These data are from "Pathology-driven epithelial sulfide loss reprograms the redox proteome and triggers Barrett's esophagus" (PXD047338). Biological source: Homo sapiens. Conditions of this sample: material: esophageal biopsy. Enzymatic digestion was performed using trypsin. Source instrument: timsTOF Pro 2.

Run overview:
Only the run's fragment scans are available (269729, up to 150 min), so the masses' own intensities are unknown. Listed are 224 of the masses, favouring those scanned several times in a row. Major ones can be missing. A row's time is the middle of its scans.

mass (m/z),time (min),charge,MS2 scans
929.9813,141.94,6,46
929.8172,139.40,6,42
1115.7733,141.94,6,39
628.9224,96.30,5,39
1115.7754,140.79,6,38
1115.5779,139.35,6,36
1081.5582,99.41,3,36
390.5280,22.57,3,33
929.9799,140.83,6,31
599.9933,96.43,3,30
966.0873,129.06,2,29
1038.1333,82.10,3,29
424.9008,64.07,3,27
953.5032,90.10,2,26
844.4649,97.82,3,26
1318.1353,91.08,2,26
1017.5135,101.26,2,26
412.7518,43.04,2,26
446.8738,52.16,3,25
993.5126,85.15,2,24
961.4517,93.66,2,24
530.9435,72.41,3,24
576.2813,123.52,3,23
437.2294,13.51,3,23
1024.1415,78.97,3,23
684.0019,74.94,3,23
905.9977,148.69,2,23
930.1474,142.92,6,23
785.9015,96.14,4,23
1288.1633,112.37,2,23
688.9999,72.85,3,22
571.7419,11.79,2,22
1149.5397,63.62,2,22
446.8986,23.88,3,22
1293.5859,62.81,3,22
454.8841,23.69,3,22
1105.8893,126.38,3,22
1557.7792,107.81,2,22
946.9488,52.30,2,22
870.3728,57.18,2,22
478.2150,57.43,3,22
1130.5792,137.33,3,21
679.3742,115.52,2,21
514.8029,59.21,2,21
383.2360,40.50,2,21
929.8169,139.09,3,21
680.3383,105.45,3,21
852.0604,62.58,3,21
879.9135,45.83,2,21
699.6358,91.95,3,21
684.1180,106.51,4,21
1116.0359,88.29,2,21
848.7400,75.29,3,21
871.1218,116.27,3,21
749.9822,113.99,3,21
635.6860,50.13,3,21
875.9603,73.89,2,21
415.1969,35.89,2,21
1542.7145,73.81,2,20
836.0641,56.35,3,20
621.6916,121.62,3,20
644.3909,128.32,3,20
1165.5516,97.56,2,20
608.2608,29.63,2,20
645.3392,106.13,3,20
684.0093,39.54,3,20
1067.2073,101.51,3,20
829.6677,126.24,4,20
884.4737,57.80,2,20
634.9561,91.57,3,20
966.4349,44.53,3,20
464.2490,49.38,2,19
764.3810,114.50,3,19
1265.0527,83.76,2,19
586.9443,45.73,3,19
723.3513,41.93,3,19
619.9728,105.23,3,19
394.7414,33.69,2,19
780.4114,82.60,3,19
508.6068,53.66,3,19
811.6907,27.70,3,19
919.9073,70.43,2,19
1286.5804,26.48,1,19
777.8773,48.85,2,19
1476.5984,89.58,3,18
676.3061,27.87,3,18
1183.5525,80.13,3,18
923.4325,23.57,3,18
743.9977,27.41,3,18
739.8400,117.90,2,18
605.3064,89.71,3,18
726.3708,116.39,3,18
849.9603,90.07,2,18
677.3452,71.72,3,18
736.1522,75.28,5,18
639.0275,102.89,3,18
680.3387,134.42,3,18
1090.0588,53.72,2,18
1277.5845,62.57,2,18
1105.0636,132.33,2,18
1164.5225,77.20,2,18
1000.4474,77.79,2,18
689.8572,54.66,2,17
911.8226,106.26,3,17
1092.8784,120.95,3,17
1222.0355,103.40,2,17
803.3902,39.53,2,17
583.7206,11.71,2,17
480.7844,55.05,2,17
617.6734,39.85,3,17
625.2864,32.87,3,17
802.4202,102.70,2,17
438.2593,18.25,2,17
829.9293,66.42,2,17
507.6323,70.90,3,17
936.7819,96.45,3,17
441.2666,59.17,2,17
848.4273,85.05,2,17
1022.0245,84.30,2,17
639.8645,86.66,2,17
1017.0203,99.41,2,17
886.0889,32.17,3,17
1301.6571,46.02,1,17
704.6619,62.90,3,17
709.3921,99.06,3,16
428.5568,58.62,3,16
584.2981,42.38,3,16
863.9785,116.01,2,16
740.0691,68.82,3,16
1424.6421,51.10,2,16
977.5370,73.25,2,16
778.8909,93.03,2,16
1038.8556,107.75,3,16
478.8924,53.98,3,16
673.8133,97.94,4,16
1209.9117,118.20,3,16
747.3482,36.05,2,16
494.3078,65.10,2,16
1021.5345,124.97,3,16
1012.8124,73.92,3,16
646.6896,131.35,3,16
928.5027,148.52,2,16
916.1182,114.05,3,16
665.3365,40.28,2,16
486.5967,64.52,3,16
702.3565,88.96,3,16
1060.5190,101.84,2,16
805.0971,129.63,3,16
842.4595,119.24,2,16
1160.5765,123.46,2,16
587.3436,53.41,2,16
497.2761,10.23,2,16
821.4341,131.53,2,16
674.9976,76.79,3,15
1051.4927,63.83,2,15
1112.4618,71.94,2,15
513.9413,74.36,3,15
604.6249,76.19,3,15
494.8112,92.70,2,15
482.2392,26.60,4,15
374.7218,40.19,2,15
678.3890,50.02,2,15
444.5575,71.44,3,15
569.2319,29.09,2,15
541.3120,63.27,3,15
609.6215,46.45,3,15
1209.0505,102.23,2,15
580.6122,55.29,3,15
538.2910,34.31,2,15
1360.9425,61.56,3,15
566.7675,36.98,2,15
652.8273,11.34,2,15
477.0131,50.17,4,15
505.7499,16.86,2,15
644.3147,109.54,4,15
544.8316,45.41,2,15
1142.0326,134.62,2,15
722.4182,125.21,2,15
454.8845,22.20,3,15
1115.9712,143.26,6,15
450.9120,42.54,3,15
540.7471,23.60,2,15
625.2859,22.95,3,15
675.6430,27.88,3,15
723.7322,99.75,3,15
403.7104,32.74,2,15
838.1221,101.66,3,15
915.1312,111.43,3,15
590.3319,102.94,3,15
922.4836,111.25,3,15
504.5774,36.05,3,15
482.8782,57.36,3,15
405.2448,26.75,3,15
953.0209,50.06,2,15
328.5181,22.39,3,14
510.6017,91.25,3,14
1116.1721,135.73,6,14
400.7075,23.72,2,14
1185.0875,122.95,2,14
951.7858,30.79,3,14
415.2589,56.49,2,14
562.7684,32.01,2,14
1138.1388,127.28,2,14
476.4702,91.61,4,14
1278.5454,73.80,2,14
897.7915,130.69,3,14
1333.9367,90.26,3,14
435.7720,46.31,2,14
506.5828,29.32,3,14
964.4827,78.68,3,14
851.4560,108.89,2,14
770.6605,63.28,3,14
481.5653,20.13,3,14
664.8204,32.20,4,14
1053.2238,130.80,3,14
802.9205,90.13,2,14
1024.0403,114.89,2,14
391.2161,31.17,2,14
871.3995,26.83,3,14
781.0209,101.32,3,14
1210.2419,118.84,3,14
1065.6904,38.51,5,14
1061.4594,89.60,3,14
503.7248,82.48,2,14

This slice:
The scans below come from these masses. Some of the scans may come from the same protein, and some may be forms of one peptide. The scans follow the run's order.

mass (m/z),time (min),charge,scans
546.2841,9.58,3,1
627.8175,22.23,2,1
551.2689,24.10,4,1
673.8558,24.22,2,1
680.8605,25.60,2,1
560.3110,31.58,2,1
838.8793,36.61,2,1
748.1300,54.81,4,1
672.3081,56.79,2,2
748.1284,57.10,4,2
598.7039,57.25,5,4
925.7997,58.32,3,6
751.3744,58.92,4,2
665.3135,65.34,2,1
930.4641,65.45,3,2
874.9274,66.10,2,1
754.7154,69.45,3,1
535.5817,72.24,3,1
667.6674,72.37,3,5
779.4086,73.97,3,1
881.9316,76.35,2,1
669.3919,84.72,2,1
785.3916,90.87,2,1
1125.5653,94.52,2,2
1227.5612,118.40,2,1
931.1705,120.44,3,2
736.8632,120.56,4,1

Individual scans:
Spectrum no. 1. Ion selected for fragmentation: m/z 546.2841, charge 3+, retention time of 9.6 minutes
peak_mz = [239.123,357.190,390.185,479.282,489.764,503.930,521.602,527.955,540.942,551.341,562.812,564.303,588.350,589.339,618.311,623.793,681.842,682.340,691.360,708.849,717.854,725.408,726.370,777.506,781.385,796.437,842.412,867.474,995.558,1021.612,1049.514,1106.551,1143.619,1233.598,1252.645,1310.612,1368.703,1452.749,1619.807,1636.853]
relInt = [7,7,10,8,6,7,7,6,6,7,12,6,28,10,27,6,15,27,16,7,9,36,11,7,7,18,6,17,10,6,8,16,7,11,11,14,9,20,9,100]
Marked peaks: y5 (588.350) | y6 +H (725.408) | y7 +A (796.437) | y8 +A (867.474) | y9 +Q (995.558) | y11 +QE (1252.645) | y13++ +AQ (726.370) | b10 (1049.514) | y9-NH3++ (489.764) | y10-H2O (1106.551) | y11-NH3++ (618.311) | y12-H2O++ (681.842) | y12-NH3++ (682.340) | y13-NH3++ (717.854) | parent (1636.853)
Suggested sequence: GKAQQEQAAHQASLR[+14.0157] [high]

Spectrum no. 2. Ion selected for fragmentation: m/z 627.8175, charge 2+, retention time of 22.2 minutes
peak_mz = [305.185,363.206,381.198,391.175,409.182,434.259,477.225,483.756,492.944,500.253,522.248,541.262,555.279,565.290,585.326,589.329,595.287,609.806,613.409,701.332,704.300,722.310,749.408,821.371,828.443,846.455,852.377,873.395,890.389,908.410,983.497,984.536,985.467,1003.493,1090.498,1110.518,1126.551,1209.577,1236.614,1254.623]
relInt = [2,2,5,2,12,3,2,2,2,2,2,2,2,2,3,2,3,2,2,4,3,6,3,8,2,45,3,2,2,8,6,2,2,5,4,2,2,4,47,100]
Marked peaks: y4 (434.259) | y7 +TDV (749.408) | y8 +P (846.455) | b4 (409.182) | b7 +PTD (722.310) | b8 +V (821.371) | b9 +S (908.410) | y8-H2O (828.443) | b4-H2O (391.175) | b7-H2O (704.300) | b9-H2O (890.389) | b10-H2O (1003.493) | parent (1254.623)
Suggested sequence: EAAHPTDVSISK [very high]

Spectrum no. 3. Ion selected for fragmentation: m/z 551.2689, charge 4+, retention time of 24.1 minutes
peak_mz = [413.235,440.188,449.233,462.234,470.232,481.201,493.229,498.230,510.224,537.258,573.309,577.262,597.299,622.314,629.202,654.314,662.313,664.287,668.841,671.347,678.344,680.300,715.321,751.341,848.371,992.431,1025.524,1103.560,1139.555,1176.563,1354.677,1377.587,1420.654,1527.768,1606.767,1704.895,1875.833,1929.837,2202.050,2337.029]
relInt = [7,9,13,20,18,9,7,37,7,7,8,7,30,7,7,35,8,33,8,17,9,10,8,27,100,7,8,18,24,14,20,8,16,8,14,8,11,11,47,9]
Marked peaks: y4 (462.234) | y5 +D (577.262) | y6 +S (664.287) | y8 +PS (848.371) | y11 +LSK (1176.563) | y13 +DE (1420.654) | b4 (498.230) | b5 +V (597.299) | b6 +G (654.314) | b8++ +KD (449.233) | b10 +EL (1139.555) | b12 +SK (1354.677) | b4-NH3 (481.201) | b12-H2O++ (668.841) | a4 (470.232) | parent (2202.050)
Suggested sequence: RDPEVGKDELSKPSSDAESR [very high]

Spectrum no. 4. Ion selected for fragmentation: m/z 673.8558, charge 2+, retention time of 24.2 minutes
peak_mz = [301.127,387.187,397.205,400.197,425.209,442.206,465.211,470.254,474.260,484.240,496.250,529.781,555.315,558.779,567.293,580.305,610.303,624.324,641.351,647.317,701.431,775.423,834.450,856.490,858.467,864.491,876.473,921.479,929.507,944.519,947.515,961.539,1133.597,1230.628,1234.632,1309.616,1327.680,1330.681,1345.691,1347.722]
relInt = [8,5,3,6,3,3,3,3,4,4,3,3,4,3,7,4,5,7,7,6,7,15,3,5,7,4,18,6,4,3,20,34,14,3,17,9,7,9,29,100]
Marked peaks: y7 (775.423) | y8 +T (876.473) | y9 +A (947.515) | y9++ (474.260) | y10 +W (1133.597) | y10++ (567.293) | y11++ +N (624.324) | b3 +VNW (400.197) | y8-H2O (858.467) | y9-H2O (929.507) | y10-NH3++ (558.779) | y11-NH3 (1230.628)
Suggested sequence: VNWATTPSSQKK [high]
Another precursor seems to contribute: ITGDPYKVQQAK (2+), giving b4 (387.187) | b5 (484.240) | y6 (701.431) | y7 (864.491) | y8 (961.539) | y11 (1234.632)

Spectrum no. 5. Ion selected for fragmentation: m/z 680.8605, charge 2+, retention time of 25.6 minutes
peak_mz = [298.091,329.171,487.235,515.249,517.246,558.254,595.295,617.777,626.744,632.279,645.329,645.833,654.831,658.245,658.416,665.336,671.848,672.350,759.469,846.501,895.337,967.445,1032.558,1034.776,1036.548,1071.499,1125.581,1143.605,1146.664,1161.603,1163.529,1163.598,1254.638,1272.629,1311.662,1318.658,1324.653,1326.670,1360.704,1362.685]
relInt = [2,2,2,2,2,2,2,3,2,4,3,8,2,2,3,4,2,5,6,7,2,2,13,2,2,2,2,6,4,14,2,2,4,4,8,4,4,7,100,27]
Marked peaks: y5 (658.416) | y6 +T (759.469) | y7 +S (846.501) | y9 +GE (1032.558) | y10 +E (1161.603) | y11++ +Q (645.329) | y10-H2O (1143.605) | y11-NH3 (1272.629) | parent-H2O++ (671.848) | parent-NH3++ (672.350) | parent (1360.704)
Suggested sequence: AQEGESTLEIRK [very high]

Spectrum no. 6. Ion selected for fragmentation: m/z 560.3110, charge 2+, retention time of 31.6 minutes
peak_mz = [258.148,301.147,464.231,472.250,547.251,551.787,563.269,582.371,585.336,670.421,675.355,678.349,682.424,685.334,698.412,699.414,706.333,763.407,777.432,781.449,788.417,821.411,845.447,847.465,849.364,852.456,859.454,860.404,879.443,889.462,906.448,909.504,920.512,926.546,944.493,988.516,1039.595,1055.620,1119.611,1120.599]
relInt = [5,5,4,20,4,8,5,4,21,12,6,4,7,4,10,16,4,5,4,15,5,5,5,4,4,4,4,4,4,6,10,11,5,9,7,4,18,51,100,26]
Marked peaks: y6 (763.407) | b4 (472.250) | b5 +I (585.336) | b6 +I (698.412) | b7 +M[+15.9949] (845.447) | y2-NH3 (258.148) | b7-CH4SO (781.449) | a6 (670.421) | parent (1119.611)
Suggested sequence: RVTDIIM[+15.9949]QK [high]

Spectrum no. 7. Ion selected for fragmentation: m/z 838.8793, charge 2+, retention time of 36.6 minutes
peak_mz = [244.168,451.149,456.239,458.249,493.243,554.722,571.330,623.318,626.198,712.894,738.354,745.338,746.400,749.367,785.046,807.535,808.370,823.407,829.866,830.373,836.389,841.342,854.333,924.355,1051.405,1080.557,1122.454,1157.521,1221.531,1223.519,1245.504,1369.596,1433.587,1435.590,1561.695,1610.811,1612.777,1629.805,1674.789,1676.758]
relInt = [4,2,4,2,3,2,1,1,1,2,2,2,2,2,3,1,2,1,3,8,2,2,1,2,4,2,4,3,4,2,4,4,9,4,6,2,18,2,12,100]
Marked peaks: y2 +PK (244.168) | y4 +PD (456.239) | b4 (451.149) | b9 (1051.405) | b10 +A (1122.454) | b11 +V (1221.531) | b13 +PD (1433.587) | b11-CH4SO (1157.521) | b13-CH4SO (1369.596) | parent-H2O++ (829.866) | parent-NH3++ (830.373) | parent (1676.758)
Suggested sequence: STM[+15.9949]DFSTHQAVPDPK [high]

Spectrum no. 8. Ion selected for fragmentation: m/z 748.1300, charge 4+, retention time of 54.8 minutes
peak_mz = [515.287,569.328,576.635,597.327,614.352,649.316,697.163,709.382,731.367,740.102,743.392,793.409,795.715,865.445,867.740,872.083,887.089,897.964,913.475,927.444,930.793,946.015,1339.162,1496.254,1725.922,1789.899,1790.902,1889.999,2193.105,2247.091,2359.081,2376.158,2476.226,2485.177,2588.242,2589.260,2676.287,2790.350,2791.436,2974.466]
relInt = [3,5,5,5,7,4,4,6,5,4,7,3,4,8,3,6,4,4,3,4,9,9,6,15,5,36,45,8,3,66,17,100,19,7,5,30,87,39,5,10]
Marked peaks: y12++ (709.382) | y15 +PM[+15.9949]Q (1789.899) | y20 (2247.091) | y21 +E (2376.158) | y23 +NV (2589.260) | y24 +S (2676.287) | b5 (515.287) | b6 +V (614.352) | b7 +E (743.392) | y15-CH4SO (1725.922) | y21-NH3 (2359.081) | b6-NH3 (597.327) | y15 M+1 (1790.902)
Suggested sequence: SLLSNVEGDN[+0.9840]AVPM[+15.9949]QHNNRPTQPLKGR [very low]; else SLLSNVEGDNAVPM[+15.9949]Q[+0.9840]HNNRPTQPLKGR [very low]; else SLLSNVEGDNAVPM[+15.9949]QHN[+0.9840]NRPTQPLKGR [very low]; else SLLSNVEGDNAVPM[+15.9949]QHNN[+0.9840]RPTQPLKGR [very low]
Same sequence; the site is what is uncertain.

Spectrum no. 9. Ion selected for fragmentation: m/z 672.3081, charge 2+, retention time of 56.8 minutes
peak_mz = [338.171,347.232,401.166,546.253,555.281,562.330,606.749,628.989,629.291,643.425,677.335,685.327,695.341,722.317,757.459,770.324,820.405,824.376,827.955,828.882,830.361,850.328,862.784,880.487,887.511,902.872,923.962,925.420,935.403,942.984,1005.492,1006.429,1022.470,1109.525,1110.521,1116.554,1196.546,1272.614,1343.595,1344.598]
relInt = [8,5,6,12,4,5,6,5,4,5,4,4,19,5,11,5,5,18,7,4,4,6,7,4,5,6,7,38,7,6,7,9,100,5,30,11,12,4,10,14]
Marked peaks: y5 (695.341) | y6 +E (824.376) | y7 +T (925.420) | y8 +P (1022.470) | y9 +S (1109.525) | y10 +S (1196.546) | b9 (1006.429) | y5-H2O (677.335) | y9-H2O++ (546.253)
Suggested sequence: FSSPTEELDYR [very high]

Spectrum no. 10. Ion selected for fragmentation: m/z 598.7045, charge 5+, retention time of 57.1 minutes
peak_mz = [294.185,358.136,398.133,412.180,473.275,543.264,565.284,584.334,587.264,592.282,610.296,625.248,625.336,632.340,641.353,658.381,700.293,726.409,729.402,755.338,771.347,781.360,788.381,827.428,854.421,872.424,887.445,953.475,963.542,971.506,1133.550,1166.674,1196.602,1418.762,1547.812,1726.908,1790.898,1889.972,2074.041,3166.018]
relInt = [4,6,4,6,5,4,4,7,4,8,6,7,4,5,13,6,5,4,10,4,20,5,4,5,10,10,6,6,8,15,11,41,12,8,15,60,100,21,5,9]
Marked peaks: y10++ (584.334) | y11++ +N (641.353) | y12 +H (1418.762) | y14+++ +M[+15.9949]Q (565.284) | y15 +P (1790.898) | y16 +V (1889.972) | y11-H2O++ (632.340) | y15-CH4SO (1726.908) | y15-NH3++ (887.445) | internal-GDNA (358.136)
Suggested sequence: SLLSNVEGDNAVPM[+15.9949]QHNN[+0.9840]RPTQPLKGR [very low]; else SLLSNVEGDNAVPM[+15.9949]QHN[+0.9840]NRPTQPLKGR [very low]; else SLLSNVEGDNAVPM[+15.9949]QHNNRPTQ[+0.9840]PLKGR [very low]
Same sequence; the site is what is uncertain.

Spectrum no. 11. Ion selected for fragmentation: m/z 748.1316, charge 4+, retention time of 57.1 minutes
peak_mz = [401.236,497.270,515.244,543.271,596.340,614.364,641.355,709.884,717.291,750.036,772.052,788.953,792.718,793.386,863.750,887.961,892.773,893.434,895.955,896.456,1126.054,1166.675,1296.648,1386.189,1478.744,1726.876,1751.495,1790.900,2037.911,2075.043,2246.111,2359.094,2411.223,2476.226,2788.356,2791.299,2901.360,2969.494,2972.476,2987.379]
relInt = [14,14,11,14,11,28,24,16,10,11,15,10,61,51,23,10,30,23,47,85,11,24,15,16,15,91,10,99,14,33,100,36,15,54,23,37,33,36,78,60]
Marked peaks: y10 (1166.675) | y11++ +N[+0.9840] (641.355) | y12++ +H (709.884) | y15 +PM[+15.9949]Q (1790.900) | y15++ (895.955) | y18 +NAV (2075.043) | y21+++ +EGD (792.718) | y23+++ +NV (863.750) | y24+++ +S (892.773) | b4 (401.236) | b13 (1296.648) | y21-NH3 (2359.094) | y22-CH4SO (2411.223) | y25-H2O++ (1386.189) | b5-H2O (497.270) | b6-H2O (596.340) | y15++ M+1 (896.456)
Suggested sequence: SLLSNVEGDNAVPM[+15.9949]QHN[+0.9840]NRPTQPLKGR [low]; else SLLSNVEGDNAVPM[+15.9949]QHNN[+0.9840]RPTQPLKGR [very low]; else SLLSNVEGDNAVP[+15.9949]MQHN[+0.9840]NRPTQPLKGR [very low]
Same sequence; the site is what is uncertain.

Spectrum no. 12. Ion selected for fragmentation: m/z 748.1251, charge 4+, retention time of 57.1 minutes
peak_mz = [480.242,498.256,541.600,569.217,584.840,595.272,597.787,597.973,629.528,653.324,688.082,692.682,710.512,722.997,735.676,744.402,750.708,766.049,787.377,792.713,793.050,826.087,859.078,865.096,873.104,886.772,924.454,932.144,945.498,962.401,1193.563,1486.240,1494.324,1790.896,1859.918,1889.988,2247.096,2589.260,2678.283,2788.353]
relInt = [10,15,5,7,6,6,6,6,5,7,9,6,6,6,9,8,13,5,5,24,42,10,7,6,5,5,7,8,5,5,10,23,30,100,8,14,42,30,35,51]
Marked peaks: y15 (1790.896) | y16 +V (1889.988) | y16++ (945.498) | y20 (2247.096) | y21+++ +E (792.713) | y23 +NV (2589.260) | b5-NH3 (498.256) | y21+++ M+1 (793.050)
Suggested sequence: SLLSNVEGDNAVPM[+15.9949]QHNN[+0.9840]RPTQPLKGR [very low]; else SLLSNVEGDNAVPM[+15.9949]QHN[+0.9840]NRPTQPLKGR [very low]; else SLLSNVEGDNAVPM[+15.9949]Q[+0.9840]HNNRPTQPLKGR [very low]
Same sequence; the site is what is uncertain.

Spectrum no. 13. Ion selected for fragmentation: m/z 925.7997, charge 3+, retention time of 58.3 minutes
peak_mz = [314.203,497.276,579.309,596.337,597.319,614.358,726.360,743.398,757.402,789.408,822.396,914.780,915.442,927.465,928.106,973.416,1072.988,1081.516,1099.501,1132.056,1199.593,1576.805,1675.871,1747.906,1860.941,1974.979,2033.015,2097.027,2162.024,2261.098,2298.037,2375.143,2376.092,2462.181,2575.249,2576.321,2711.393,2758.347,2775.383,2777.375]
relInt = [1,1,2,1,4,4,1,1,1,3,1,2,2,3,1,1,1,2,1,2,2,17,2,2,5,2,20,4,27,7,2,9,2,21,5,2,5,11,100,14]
Marked peaks: y13 (1576.805) | y14 +V (1675.871) | y16 +NA (1860.941) | y18 +GD (2033.015) | y19 +E (2162.024) | y19++ (1081.516) | y20 +V (2261.098) | y21 +N (2375.143) | y22 +S (2462.181) | y23 +L (2575.249) | b3 +SLL (314.203) | b6 +SNV (614.358) | b7 +E (743.398) | b9 +GD (915.442) | b12 +NAV (1199.593) | b5-H2O (497.276) | b6-H2O (596.337) | b6-NH3 (597.319) | b7-NH3 (726.360) | parent (2775.383)
Suggested sequence: SLLSNVEGDNAVPM[+15.9949]QHNNRPTQPLK [high]

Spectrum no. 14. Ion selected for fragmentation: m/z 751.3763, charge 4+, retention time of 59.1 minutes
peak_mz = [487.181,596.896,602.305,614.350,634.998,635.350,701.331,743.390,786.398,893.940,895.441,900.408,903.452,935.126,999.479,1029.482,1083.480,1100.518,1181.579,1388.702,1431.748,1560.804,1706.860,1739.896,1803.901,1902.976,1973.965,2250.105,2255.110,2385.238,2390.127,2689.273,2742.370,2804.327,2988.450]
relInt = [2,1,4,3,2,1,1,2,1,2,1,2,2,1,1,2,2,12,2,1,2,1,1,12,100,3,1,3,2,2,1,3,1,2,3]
Marked peaks: none
Suggested sequence: no reliable match

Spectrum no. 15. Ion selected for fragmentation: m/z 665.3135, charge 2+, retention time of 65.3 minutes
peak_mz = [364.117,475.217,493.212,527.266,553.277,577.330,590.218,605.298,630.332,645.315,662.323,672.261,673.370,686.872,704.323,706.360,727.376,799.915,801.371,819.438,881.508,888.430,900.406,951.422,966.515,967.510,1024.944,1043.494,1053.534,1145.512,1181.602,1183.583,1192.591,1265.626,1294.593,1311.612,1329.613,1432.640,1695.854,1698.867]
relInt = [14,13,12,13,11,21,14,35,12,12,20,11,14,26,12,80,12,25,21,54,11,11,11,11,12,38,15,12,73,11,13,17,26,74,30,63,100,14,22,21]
Marked peaks: y6 (706.360) | y7 +L (819.438) | y8 +F (966.515) | y9 +S (1053.534) | b3 +M[+15.9949]ES (364.117) | parent (1329.613)
Suggested sequence: M[+15.9949]ESFLTLESEK [high]

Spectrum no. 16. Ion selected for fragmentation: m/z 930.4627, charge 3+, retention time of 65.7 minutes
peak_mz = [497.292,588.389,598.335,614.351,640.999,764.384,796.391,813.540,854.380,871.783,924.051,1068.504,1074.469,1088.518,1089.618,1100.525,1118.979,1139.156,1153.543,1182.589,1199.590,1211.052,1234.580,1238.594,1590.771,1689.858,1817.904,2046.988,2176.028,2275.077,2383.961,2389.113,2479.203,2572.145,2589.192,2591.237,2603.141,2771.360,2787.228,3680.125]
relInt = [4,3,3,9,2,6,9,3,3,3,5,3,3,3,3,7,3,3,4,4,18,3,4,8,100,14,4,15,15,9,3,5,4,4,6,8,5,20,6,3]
Marked peaks: y13 (1590.771) | y14 +V (1689.858) | y18 (2046.988) | y19 +E (2176.028) | y19++ (1088.518) | y20 +V (2275.077) | y21 +N (2389.113) | y22++ +S (1238.594) | b6 (614.351) | b11 (1100.525) | b12 +V (1199.590)
Suggested sequence: SLLSNVEGDNAVPM[+15.9949]QHNNR[+14.0157]PTQPLK [very low]

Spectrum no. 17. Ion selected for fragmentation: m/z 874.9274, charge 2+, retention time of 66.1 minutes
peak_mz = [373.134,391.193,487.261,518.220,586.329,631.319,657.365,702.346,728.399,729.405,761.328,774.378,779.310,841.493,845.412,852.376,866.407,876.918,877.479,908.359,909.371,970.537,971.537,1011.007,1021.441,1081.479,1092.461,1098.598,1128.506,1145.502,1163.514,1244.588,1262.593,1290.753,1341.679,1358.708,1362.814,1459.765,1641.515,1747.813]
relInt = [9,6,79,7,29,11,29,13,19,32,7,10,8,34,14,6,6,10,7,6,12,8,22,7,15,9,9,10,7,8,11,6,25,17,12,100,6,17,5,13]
Marked peaks: y5 (487.261) | y6 +V (586.329) | y7 +A (657.365) | y8 +A (728.399) | y9 +I (841.493) | y10 +E (970.537) | y11 +Q (1098.598) | y12++ +Y (631.319) | y13 +P (1358.708) | y14 +T (1459.765) | b7 (779.310) | b8 +E (908.359) | b9 +I (1021.441) | b11 +AA (1163.514) | b12 +V (1262.593) | y13-NH3 (1341.679) | b4-H2O (373.134) | b11-H2O (1145.502) | b12-H2O (1244.588) | parent-NH3++ (866.407) | internal-PYQE (518.220) | internal-PYQEIA (702.346)
Suggested sequence: DSSTPYQEIAAVPSAGR [very high]

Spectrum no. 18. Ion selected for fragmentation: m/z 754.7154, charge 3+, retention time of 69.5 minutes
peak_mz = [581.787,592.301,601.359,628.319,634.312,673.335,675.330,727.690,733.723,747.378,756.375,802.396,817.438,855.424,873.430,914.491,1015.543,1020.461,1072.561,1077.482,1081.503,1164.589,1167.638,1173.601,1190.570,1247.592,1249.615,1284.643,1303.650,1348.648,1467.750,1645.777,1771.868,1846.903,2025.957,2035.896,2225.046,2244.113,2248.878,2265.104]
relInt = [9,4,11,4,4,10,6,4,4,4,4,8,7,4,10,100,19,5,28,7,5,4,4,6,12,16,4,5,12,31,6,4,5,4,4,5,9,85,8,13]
Marked peaks: y5 (601.359) | y7 +SE (817.438) | y8 +P (914.491) | y9 +T (1015.543) | y10 +G (1072.561) | b7 (802.396) | b8 +A (873.430) | b9 +M[+15.9949] (1020.461) | b10 +G (1077.482) | b11 +L (1190.570) | b12 +G (1247.592) | b13 +T (1348.648) | y11-H2O (1167.638) | b8-H2O (855.424) | b13-CH4SO (1284.643)
Suggested sequence: SSQKELEAM[+15.9949]GLGTPSEAIEIR [high]

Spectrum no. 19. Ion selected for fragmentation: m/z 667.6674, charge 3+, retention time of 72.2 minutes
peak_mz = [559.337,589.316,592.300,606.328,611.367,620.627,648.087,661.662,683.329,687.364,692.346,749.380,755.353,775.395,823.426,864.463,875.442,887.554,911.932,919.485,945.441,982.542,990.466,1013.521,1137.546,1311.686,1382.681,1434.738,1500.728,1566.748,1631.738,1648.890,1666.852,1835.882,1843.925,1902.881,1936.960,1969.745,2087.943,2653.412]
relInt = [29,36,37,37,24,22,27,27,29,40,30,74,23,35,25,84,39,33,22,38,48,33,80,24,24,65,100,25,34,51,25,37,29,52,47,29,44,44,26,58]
Marked peaks: y6 (687.364) | y8 +TS (875.442) | y9 +D (990.466) | y10 +F (1137.546) | b7 (864.463) | parent-H2O+++ (661.662)
Suggested sequence: KQALYLM[+15.9949]FDTSQESPVK [high]

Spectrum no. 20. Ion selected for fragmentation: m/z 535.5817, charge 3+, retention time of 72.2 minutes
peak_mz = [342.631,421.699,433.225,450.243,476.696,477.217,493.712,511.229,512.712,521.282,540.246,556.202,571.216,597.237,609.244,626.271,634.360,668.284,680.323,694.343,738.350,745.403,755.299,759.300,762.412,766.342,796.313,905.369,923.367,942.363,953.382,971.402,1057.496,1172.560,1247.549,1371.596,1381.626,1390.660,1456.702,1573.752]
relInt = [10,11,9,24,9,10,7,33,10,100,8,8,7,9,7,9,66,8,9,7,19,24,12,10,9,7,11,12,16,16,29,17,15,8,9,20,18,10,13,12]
Marked peaks: y3 +QFR (450.243) | y4 +A (521.282) | y5 +L (634.360) | y6 +Q (762.412) | y13++ (738.350) | b9 (971.402) | y3-NH3 (433.225) | y6-NH3 (745.403) | b9-H2O (953.382)
Suggested sequence: ESISVSSEQLAQFR with an aluminium ion in place of three protons (+23.958 Da); the site is not settled [low]

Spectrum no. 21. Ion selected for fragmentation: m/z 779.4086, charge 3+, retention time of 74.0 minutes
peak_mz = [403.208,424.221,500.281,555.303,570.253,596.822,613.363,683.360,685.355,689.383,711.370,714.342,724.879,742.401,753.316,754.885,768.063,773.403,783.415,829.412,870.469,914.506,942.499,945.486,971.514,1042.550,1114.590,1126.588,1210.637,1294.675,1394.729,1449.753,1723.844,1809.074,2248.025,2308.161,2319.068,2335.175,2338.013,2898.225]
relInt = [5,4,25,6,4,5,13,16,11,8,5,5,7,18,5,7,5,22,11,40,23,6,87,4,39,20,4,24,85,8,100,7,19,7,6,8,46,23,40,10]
Marked peaks: y4 (500.281) | y5 +L (613.363) | y6 +E (742.401) | y7 +Q (870.469) | y8 +T (971.514) | y9 +A (1042.550) | y11 +PA (1210.637) | y13 +PS (1394.729) | b6 (685.355) | b8 +SG (829.412) | b9 +L (942.499) | b11 +PS (1126.588) | b13 +PA (1294.675) | b14++ +A (683.360) | b17 +TQE (1723.844) | y11-H2O++ (596.822) | b15-NH3 (1449.753) | b15-H2O++ (724.879) | a9 (914.506) | parent-H2O+++ (773.403) | internal-PSPAA (424.221)
Suggested sequence: SRQELASGLPSPAATQELPVER [high]

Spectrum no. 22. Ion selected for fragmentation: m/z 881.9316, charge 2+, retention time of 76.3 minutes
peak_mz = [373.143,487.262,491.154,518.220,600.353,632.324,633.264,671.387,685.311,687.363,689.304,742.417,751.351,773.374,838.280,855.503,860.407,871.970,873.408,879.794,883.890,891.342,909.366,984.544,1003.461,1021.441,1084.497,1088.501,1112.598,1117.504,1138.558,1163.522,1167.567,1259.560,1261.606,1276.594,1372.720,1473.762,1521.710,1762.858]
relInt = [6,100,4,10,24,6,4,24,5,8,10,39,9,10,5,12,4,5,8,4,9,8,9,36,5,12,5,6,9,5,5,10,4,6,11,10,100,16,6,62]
Marked peaks: none
Suggested sequence: unknown

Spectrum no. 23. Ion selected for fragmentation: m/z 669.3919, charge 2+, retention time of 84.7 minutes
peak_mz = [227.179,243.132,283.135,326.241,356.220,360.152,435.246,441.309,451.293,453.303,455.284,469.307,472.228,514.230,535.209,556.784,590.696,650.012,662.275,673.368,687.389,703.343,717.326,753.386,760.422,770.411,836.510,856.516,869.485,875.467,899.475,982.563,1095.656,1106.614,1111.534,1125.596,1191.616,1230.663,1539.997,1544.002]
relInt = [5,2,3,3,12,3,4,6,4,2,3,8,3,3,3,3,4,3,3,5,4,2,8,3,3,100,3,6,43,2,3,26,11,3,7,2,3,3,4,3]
Marked peaks: y6 (673.368) | y7 +P (770.411) | y8 +V (869.485) | y8++ (435.246) | y9 +I (982.563) | y10 +L (1095.656) | b2 +EL (243.132) | b3 +L (356.220) | b4 +I (469.307) | y7-NH3 (753.386) | b4-H2O (451.293) | a4 (441.309)
Suggested sequence: ELLIVPGQVVDR [high]

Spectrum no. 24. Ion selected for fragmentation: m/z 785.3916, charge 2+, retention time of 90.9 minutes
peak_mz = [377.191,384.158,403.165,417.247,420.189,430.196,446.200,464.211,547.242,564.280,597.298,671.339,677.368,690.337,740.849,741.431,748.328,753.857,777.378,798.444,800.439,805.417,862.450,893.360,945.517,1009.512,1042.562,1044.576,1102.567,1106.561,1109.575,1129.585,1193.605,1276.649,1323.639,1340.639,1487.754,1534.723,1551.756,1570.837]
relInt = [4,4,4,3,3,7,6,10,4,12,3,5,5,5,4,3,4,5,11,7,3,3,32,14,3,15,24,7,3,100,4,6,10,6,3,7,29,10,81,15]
Marked peaks: y3 +EIR (417.247) | y4 +M[+15.9949] (564.280) | y5 +I (677.368) | y6 +Q (805.417) | y7 +G (862.450) | y8 +F (1009.512) | y9 +P (1106.561) | y10 +S (1193.605) | y10++ (597.298) | b4 (464.211) | y7-CH4SO (798.444) | y8-CH4SO (945.517) | y9-CH4SO (1042.562) | y11-NH3 (1323.639) | b4-H2O (446.200) | b6-H2O (690.337) | b7-NH3 (748.328)
Suggested sequence: QTFSPFGQIM[+15.9949]EIR [very high]

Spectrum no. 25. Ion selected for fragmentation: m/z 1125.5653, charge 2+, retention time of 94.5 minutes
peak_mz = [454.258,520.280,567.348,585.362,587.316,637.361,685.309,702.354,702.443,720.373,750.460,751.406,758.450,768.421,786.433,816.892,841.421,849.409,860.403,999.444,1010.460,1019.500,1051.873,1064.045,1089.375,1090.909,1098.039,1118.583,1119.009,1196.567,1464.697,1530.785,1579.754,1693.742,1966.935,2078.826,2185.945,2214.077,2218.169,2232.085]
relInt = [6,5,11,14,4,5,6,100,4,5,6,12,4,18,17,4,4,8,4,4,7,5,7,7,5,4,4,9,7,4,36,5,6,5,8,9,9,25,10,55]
Marked peaks: y6 (720.373) | y7 +E (849.409) | y12 (1464.697) | y17 (1966.935) | y18++ +A (1019.500) | b6 (585.362) | b8 +SN (786.433) | b14 (1530.785) | y6-H2O (702.354) | b5-H2O (454.258) | b6-H2O (567.348) | b8-H2O (768.421)
Suggested sequence: IVASTLSNPELFEEW[+15.9949]TGNVK [very low]

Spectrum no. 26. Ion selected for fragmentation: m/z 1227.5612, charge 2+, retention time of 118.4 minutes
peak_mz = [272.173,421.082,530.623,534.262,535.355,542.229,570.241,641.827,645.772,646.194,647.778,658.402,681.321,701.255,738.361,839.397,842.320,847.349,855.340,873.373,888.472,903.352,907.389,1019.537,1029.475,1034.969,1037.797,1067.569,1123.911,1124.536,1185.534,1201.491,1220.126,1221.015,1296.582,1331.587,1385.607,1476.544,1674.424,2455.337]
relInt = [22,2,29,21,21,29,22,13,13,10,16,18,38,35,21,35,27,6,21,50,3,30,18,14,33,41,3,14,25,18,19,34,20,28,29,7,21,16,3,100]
Marked peaks: y4 (534.262) | y5 +F (681.321) | y6 +G (738.361) | y7 +T (839.397) | b7 (570.241) | b10 +DTS (873.373) | b10-H2O (855.340)
Suggested sequence: [-17.0265]-QGTSGGVDTSSEQIATLTGFPDFR [low]

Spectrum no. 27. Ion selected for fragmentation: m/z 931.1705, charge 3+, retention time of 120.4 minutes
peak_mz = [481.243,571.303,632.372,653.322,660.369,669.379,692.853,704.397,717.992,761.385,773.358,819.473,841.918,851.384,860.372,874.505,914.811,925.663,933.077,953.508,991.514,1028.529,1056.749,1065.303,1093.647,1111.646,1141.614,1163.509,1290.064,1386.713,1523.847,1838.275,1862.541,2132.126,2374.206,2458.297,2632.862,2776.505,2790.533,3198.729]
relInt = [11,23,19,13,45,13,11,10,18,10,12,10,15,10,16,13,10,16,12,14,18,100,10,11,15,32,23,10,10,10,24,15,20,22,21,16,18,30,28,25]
Marked peaks: y11 (1028.529) | y12 +I (1141.614) | y15++ +GGE (692.853) | y23 (2132.126) | b7 (660.369) | b11 (1111.646) | a7 (632.372)
Suggested sequence: LFAGSLAPLLQPGAAGGEIPAVQASSGSPK [low]

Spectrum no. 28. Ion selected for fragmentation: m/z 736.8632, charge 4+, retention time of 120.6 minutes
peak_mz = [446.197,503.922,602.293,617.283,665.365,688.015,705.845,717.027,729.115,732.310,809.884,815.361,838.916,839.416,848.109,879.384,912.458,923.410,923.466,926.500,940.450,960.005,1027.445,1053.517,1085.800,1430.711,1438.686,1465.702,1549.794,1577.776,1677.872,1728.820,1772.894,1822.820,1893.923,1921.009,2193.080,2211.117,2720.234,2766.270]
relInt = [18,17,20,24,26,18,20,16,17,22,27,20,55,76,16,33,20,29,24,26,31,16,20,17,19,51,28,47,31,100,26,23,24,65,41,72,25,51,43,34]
Marked peaks: y5 (617.283) | y6 +D (732.310) | y7 +F (879.384) | b12 (1430.711) | b13 +F (1577.776) | b14++ +V (838.916) | b16++ +IE (960.005) | b15-NH3 (1772.894) | b14++ M+1 (839.416)
Suggested sequence: RDPQELLHNQQAFVIEFFDEDTPR [high]

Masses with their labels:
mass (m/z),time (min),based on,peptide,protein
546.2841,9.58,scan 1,GKAQQEQAAHQASLR[+14.0157],TACC2
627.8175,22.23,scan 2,EAAHPTDVSISK,TACC2
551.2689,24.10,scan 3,RDPEVGKDELSKPSSDAESR,TACC2
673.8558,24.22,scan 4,VNWATTPSSQKK,TIAL1 (or a close relative)
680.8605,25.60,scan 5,AQEGESTLEIRK,TACC2
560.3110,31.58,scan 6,RVTDIIM[+15.9949]QK,KIF21A
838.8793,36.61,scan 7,STM[+15.9949]DFSTHQAVPDPK,TACC2
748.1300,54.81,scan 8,SLLSNVEGDN[+0.9840]AVPM[+15.9949]QHNNRPTQPLKGR (only a guess),"CA1, if the peptide is right"
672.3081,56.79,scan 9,FSSPTEELDYR,TACC2
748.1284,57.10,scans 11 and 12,SLLSNVEGDNAVPM[+15.9949]QHN[+0.9840]NRPTQPLKGR (site uncertain),CA1
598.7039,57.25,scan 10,SLLSNVEGDNAVPM[+15.9949]QHNN[+0.9840]RPTQPLKGR (only a guess),"CA1, if the peptide is right"
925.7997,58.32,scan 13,SLLSNVEGDNAVPM[+15.9949]QHNNRPTQPLK,CA1
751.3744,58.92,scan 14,unlabelled,-
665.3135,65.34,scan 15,M[+15.9949]ESFLTLESEK,TACC2
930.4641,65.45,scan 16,SLLSNVEGDNAVPM[+15.9949]QHNNR[+14.0157]PTQPLK (only a guess),"CA1, if the peptide is right"
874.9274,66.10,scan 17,DSSTPYQEIAAVPSAGR,TACC2
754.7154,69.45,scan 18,SSQKELEAM[+15.9949]GLGTPSEAIEIR,a variant or close relative of TACC2
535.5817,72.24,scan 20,"ESISVSSEQLAQFR and an aluminium ion in place of three protons (+23.958 Da), position not fixed by the fragments (only a guess)","CA1, if the peptide is right"
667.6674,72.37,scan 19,KQALYLM[+15.9949]FDTSQESPVK,TACC2
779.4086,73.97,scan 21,SRQELASGLPSPAATQELPVER,TACC2
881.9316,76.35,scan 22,unlabelled,-
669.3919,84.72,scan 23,ELLIVPGQVVDR,ALOX15B
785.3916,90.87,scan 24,QTFSPFGQIM[+15.9949]EIR,TIAL1 (or a close relative)
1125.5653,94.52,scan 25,IVASTLSNPELFEEW[+15.9949]TGNVK (only a guess),"GOT1, if the peptide is right"
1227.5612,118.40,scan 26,[-17.0265]-QGTSGGVDTSSEQIATLTGFPDFR (uncertain),"TACC2, if the peptide is right"
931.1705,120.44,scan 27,LFAGSLAPLLQPGAAGGEIPAVQASSGSPK (uncertain),"TACC2, if the peptide is right"
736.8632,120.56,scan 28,RDPQELLHNQQAFVIEFFDEDTPR,CEP170B

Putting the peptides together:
- Scans 1, 2, 3, 5, 7, 9, 15, 17, 18, 19 and 21: 11 peptides of Transforming acidic coiled-coil-containing protein 2 (TACC2, O95359) or of its close relatives. Scans 26 and 27 may belong here too.
- Scans 4 and 24: 2 peptides of Nucleolysin TIAR (TIAL1, Q01085). These scans cover residues 80-91 and 223-235 of its 375 residues. Each could also come from a close relative.
- Scans 11 and 13: 2 peptides of Carbonic anhydrase 1 (CA1, P00915). These scans cover residues 229-255 of its 261 residues. Scans 8, 10, 12, 16 and 20 may belong here too.